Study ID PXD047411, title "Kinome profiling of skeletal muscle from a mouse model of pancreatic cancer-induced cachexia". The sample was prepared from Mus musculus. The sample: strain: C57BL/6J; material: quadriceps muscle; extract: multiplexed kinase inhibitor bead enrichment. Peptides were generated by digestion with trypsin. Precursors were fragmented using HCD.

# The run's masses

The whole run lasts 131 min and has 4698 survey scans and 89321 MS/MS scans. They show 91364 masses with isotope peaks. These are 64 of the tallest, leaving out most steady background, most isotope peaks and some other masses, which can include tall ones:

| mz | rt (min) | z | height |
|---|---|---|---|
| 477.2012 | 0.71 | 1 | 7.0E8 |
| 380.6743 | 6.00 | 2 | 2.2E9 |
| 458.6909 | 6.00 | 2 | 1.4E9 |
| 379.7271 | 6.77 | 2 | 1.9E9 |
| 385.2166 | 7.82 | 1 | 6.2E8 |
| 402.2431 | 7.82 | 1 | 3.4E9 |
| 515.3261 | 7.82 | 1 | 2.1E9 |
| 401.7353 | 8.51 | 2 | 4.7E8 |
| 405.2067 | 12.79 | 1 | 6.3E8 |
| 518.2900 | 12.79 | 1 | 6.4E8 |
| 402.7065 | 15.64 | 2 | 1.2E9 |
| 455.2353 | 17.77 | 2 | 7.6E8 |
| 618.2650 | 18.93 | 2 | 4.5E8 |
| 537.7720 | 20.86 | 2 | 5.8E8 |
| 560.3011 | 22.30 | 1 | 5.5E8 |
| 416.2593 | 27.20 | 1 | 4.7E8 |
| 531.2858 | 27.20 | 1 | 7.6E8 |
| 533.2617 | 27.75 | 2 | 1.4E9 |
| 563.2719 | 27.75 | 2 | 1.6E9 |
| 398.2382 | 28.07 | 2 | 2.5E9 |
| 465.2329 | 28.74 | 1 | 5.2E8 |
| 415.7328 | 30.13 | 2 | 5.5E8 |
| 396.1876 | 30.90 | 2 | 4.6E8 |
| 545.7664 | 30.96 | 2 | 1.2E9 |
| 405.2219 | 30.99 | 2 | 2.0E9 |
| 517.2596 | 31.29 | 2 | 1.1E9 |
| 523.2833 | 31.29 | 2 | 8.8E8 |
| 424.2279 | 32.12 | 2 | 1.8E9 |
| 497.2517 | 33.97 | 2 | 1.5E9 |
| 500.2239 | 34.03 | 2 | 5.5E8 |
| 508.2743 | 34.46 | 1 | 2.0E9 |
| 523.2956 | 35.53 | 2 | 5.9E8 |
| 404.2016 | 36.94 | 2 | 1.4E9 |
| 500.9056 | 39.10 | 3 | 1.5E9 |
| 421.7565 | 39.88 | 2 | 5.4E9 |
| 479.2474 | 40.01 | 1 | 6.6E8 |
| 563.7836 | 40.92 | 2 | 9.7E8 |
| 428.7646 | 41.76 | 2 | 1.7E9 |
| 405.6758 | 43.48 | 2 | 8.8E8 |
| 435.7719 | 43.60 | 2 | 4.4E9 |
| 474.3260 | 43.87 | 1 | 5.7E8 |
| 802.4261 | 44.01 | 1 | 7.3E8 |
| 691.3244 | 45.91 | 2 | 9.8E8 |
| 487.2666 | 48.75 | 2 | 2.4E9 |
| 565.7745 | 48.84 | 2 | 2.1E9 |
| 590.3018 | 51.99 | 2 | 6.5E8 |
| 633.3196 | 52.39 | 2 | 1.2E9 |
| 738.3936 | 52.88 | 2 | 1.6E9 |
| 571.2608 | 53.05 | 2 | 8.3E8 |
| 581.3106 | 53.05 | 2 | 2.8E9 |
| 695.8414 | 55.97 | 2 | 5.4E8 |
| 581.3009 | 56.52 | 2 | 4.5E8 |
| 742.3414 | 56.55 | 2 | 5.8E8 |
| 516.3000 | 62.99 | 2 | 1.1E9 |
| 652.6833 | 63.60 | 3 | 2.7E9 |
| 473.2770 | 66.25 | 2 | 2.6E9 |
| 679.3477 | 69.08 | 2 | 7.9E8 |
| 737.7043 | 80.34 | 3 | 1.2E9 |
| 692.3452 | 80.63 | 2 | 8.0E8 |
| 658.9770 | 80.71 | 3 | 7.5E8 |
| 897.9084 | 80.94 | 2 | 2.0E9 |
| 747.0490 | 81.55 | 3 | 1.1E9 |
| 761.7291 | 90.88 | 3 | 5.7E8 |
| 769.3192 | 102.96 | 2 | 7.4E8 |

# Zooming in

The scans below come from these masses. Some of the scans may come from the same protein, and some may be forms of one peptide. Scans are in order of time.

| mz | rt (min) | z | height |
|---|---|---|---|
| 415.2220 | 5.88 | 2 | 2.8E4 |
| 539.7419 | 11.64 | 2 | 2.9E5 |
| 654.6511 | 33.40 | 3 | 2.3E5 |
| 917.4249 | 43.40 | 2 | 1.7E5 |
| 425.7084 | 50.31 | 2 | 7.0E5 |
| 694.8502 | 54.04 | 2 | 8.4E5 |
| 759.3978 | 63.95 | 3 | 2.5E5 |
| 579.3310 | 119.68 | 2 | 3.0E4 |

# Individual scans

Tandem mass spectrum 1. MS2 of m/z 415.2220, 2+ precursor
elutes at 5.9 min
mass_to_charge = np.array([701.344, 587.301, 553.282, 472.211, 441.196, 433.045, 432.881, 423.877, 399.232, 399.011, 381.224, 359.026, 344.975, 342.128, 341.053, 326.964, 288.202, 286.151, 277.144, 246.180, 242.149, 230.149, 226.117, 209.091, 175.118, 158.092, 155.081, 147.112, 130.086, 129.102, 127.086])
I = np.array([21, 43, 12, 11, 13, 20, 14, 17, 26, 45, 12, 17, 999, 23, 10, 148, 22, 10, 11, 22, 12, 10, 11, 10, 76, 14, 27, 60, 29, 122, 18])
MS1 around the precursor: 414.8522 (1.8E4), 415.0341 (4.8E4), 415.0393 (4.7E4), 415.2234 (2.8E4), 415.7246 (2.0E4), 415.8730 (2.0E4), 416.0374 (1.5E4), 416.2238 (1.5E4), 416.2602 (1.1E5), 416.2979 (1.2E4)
Ions assigned: 147.11 = y1; 246.18 = y2; 587.30 = y5; 701.34 = y6; 129.10 = y1-H2O; 130.09 = y1-NH3; 226.12 = b2-NH3
Candidate peptides:
* KNPDEVK (90%)

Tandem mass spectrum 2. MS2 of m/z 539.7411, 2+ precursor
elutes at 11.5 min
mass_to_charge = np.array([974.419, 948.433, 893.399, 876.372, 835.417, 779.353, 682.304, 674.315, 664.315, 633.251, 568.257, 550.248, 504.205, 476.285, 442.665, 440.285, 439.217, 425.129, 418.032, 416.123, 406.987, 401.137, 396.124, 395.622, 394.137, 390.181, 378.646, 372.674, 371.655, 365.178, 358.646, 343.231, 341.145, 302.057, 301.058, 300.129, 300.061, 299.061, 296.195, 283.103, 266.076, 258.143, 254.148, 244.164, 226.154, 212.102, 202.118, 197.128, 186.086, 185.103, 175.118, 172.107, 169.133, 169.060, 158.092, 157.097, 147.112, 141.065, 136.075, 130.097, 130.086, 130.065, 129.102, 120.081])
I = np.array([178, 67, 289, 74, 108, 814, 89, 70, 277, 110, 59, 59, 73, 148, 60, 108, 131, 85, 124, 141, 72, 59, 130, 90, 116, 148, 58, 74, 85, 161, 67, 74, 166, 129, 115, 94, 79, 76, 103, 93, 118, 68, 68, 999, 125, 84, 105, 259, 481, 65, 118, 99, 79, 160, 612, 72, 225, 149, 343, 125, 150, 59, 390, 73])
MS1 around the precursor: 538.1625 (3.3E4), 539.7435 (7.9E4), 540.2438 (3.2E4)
Ions assigned: 147.11 = y1; 439.22 = y3; 568.26 = y4; 682.30 = y5; 779.35 = y6; 390.18 = y6++; 893.40 = y7; 186.09 = b2; 300.13 = b3; 129.10 = y1-H2O; 130.09 = y1-NH3; 258.14 = y2-H2O; 550.25 = y4-H2O; 876.37 = y7-NH3; 169.06 = b2-NH3; 283.10 = b3-NH3; 158.09 = a2; 341.15 = int PNE; 504.21 = int PNEY; 633.25 = int PNEYE; 136.08 = imm(Y)
Candidate peptides:
* NANPNEYEK (99%)

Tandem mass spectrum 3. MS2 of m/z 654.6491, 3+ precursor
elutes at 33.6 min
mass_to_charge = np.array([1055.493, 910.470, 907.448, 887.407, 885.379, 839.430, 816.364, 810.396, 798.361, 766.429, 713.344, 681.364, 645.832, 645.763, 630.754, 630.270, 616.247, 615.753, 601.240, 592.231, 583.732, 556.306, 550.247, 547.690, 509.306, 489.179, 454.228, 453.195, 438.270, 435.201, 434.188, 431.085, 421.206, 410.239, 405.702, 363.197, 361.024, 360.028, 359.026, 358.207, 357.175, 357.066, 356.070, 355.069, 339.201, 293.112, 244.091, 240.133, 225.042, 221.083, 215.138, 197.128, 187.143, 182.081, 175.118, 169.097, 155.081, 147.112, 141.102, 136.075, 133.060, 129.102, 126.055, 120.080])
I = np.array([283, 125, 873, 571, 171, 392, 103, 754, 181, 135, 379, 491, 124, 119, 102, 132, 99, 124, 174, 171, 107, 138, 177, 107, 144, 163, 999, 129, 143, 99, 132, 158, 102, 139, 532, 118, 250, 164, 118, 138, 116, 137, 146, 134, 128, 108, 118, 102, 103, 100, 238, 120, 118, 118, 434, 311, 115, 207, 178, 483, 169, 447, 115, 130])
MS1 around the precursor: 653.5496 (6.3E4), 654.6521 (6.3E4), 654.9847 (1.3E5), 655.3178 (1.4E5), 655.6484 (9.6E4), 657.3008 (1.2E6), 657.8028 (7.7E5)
Ions assigned: 147.11 = y1; 358.21 = y3; 713.34 = y6; 357.18 = y6++; 810.40 = y7; 405.70 = y7++; 907.45 = y8; 454.23 = y8++; 630.27 = b5; 816.36 = b7; 887.41 = b8; 1055.49 = b10; 129.10 = y1-H2O; 240.13 = b2-H2O; 798.36 = b7-H2O; 435.20 = b8-H2O++; 421.21 = int PPPE; 453.20 = int PPEE; 550.25 = int PPPEE
Candidate peptides:
* KEENEVSAPAPPPEEPNK (90%)

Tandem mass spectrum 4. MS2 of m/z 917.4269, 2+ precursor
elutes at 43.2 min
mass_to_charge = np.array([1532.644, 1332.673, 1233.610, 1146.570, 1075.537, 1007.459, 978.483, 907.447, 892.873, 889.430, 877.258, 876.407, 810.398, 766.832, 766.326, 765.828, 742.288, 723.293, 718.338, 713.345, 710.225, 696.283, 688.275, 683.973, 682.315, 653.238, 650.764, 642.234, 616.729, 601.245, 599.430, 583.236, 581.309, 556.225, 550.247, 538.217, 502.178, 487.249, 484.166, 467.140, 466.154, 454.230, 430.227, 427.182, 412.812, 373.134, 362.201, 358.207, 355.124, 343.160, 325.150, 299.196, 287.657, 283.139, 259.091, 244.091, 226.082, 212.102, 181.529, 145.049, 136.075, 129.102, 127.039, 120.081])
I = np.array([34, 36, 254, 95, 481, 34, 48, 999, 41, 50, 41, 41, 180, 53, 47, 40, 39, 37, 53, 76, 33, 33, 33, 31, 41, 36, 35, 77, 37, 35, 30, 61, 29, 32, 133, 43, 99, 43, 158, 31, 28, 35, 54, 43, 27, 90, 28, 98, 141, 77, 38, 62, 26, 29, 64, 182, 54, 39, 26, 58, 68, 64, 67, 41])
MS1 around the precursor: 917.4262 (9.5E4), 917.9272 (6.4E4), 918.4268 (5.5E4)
Relative to scan 3, the neutral mass is about 128.09 Da lighter. Shared peaks include scan 3's y3, y6, y7, y8 and y8++. Shifted by that mass: scan 3's b5 to 502.18 (b4 here), b7 to 688.28 (b6 here).
Ions assigned: 358.21 = y3; 487.25 = y4; 713.35 = y6; 810.40 = y7; 907.45 = y8; 454.23 = y8++; 978.48 = y9; 1075.54 = y10; 1146.57 = y11; 1233.61 = y12; 1332.67 = y13; 259.09 = b2; 373.13 = b3; 502.18 = b4; 601.25 = b5; 688.28 = b6; 129.10 = y1-H2O; 889.43 = y8-H2O; 355.12 = b3-H2O; 484.17 = b4-H2O; 583.24 = b5-H2O; 742.29 = b7-NH3; 212.10 = int PN; 226.08 = int EN-H2O; 244.09 = int EN; 325.15 = int NEV-H2O; 343.16 = int NEV; 550.25 = int PPPEE
Candidate peptides:
* EENEVSAPAPPPEEPNK (99%)

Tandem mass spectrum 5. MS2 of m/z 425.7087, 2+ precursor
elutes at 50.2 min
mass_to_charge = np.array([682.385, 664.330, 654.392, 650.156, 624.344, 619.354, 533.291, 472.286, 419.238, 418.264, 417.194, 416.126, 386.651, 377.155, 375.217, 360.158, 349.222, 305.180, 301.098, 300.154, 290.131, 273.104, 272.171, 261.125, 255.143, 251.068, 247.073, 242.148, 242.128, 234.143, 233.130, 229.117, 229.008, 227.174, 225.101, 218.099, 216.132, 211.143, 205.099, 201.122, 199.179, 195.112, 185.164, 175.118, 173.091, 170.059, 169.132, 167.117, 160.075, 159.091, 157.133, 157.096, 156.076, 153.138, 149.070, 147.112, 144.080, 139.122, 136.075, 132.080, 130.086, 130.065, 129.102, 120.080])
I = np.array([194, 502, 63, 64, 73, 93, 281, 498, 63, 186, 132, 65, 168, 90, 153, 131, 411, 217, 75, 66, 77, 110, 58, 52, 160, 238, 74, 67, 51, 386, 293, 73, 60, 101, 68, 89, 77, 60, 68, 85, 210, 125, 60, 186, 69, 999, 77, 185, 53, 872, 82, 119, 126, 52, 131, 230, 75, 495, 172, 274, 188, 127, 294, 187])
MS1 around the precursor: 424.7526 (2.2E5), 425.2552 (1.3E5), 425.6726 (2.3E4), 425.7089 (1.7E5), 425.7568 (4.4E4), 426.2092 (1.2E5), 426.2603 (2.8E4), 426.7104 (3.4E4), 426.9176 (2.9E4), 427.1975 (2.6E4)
Ions assigned: 147.11 = y1; 234.14 = y2; 305.18 = y3; 418.26 = y4; 533.29 = y5; 664.33 = y6; 129.10 = y1-H2O; 130.09 = y1-NH3; 216.13 = y2-H2O; 201.12 = y4-NH3++; 290.13 = a2; 417.19 = precursor-NH3++; 300.15 = int DLA; 360.16 = int MDL; 159.09 = imm(W)
Candidate peptides:
* WMDLASK (99%)

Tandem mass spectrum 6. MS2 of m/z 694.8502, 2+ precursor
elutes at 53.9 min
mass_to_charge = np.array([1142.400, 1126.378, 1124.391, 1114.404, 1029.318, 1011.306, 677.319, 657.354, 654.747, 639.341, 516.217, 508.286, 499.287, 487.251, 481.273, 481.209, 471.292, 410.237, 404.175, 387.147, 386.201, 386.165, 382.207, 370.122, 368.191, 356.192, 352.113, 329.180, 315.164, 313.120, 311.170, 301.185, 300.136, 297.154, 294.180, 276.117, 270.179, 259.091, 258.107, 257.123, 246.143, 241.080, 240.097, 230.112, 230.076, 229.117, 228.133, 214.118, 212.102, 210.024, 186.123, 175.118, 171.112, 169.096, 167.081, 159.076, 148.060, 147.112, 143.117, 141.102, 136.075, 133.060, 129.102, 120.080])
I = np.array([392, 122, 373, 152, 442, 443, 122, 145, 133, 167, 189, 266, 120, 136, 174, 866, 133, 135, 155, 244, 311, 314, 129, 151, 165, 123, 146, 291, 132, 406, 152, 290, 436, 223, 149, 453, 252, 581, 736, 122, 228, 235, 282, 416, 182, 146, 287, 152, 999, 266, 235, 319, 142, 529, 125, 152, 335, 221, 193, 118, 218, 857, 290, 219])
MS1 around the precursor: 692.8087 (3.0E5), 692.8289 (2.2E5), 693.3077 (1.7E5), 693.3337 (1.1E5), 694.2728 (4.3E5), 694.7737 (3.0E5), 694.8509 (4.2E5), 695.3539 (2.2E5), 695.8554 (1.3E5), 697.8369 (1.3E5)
Ions assigned: 148.06 = y1; 276.12 = y2; 404.18 = y3; 159.08 = b2; 230.11 = b3; 329.18 = b4; 386.20 = b5; 499.29 = b6; 657.35 = b8; 258.11 = y2-H2O; 259.09 = y2-NH3; 386.17 = y3-H2O; 387.15 = y3-NH3; 212.10 = b3-H2O; 311.17 = b4-H2O; 368.19 = b5-H2O; 481.27 = b6-H2O; 639.34 = b8-H2O; 301.19 = a4; 471.29 = a6; 228.13 = int AVG; 270.18 = int VGI; 315.16 = int SAVG; 356.19 = int QVQ
Candidate peptides:
* ASAVGIGTTQVQQE (99%)

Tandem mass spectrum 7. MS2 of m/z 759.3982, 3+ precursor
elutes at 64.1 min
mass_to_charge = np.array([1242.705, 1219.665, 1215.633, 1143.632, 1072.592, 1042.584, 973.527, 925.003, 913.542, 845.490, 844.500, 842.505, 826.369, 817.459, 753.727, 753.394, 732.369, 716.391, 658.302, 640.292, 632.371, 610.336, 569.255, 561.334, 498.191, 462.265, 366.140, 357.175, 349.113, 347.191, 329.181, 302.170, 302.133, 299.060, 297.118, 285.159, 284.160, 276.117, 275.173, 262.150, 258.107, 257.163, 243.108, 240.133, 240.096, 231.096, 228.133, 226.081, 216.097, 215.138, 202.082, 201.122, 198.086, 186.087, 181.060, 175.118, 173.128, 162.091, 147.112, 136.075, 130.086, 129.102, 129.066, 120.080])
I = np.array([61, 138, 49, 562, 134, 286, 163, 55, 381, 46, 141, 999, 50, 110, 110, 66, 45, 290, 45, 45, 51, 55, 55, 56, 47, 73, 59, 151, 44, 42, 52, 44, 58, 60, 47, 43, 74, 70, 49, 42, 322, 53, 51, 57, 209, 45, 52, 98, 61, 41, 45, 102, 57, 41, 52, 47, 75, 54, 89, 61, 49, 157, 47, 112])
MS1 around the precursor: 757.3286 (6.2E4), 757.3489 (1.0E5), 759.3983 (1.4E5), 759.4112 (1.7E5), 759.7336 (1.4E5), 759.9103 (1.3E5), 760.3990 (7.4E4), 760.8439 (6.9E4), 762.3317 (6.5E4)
Ions assigned: 147.11 = y1; 716.39 = y7; 973.53 = y9; 1072.59 = y10; 1219.67 = y11; 610.34 = y11++; 817.46 = y15++; 925.00 = y17++; 243.11 = b2; 129.10 = y1-H2O; 130.09 = y1-NH3; 226.08 = b2-NH3; 297.12 = b3-NH3; 498.19 = b5-NH3; 826.37 = b8-NH3; 753.39 = precursor-H2O+++; 753.73 = precursor-NH3+++; 284.16 = int LST-H2O; 302.17 = int LST; 329.18 = int SQL; 120.08 = imm(F)
Candidate peptides:
* QNANSQLSTLFVEKPQTGSVK (90%)
Probable second peptide in the scan: SSTVTEAPIAVVTSR (2+, m/z 759.41): 175.12 = y1; 262.15 = y2; 276.12 = b3; 462.27 = y4; 561.33 = y5; 632.37 = y6; 842.51 = y8; 913.54 = y9; 1042.58 = y10; 1143.63 = y11; 1242.71 = y12

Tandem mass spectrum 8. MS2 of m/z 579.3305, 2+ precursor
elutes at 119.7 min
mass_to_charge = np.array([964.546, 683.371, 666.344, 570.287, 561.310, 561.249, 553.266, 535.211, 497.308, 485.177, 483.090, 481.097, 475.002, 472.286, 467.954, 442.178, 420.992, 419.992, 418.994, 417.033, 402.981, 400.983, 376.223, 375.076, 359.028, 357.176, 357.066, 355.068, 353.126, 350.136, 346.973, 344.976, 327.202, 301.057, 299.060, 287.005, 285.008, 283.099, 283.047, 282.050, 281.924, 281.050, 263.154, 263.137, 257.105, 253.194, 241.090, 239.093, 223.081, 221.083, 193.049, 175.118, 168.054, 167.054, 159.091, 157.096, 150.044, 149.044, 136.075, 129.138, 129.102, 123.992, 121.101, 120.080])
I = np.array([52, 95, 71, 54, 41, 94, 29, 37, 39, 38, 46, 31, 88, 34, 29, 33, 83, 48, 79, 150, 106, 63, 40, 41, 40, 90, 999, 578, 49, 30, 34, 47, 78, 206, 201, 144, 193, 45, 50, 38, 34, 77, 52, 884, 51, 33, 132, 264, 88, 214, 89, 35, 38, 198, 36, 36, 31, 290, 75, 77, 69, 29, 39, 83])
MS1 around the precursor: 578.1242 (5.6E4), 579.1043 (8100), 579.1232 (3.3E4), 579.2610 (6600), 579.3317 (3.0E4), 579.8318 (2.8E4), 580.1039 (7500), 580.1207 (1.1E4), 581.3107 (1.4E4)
Ions assigned: 263.14 = y2; 376.22 = y3; 157.10 = b2; 357.18 = b4; 570.29 = b6; 683.37 = b7; 553.27 = b6-NH3; 666.34 = b7-NH3; 129.10 = a2; 327.20 = int VNL; 120.08 = imm(F)
Candidate peptides:
* VGEAVNLVIPF (99%)

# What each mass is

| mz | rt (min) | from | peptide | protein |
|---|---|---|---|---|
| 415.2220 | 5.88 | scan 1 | KNPDEVK | Pvalb |
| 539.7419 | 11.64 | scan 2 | NANPNEYEK | Mybpc1 |
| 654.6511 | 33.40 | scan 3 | KEENEVSAPAPPPEEPNK | Mybpc1 |
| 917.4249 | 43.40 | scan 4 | EENEVSAPAPPPEEPNK | Mybpc1 |
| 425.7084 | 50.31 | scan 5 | WMDLASK | Mybpc1 |
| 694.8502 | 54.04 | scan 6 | ASAVGIGTTQVQQE | Immt |
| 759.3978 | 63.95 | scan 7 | QNANSQLSTLFVEKPQTGSVK | Mybpc1 |
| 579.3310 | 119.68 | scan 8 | VGEAVNLVIPF | Mybpc1 |

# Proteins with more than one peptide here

- Scans 2, 3, 4, 5, 7 and 8: 6 peptides of Myosin-binding protein C, slow-type (Mybpc1, Q6P6L5). These scans cover residues 7-24, 51-71, 100-106, 217-225 and 836-846 of its 1124 residues.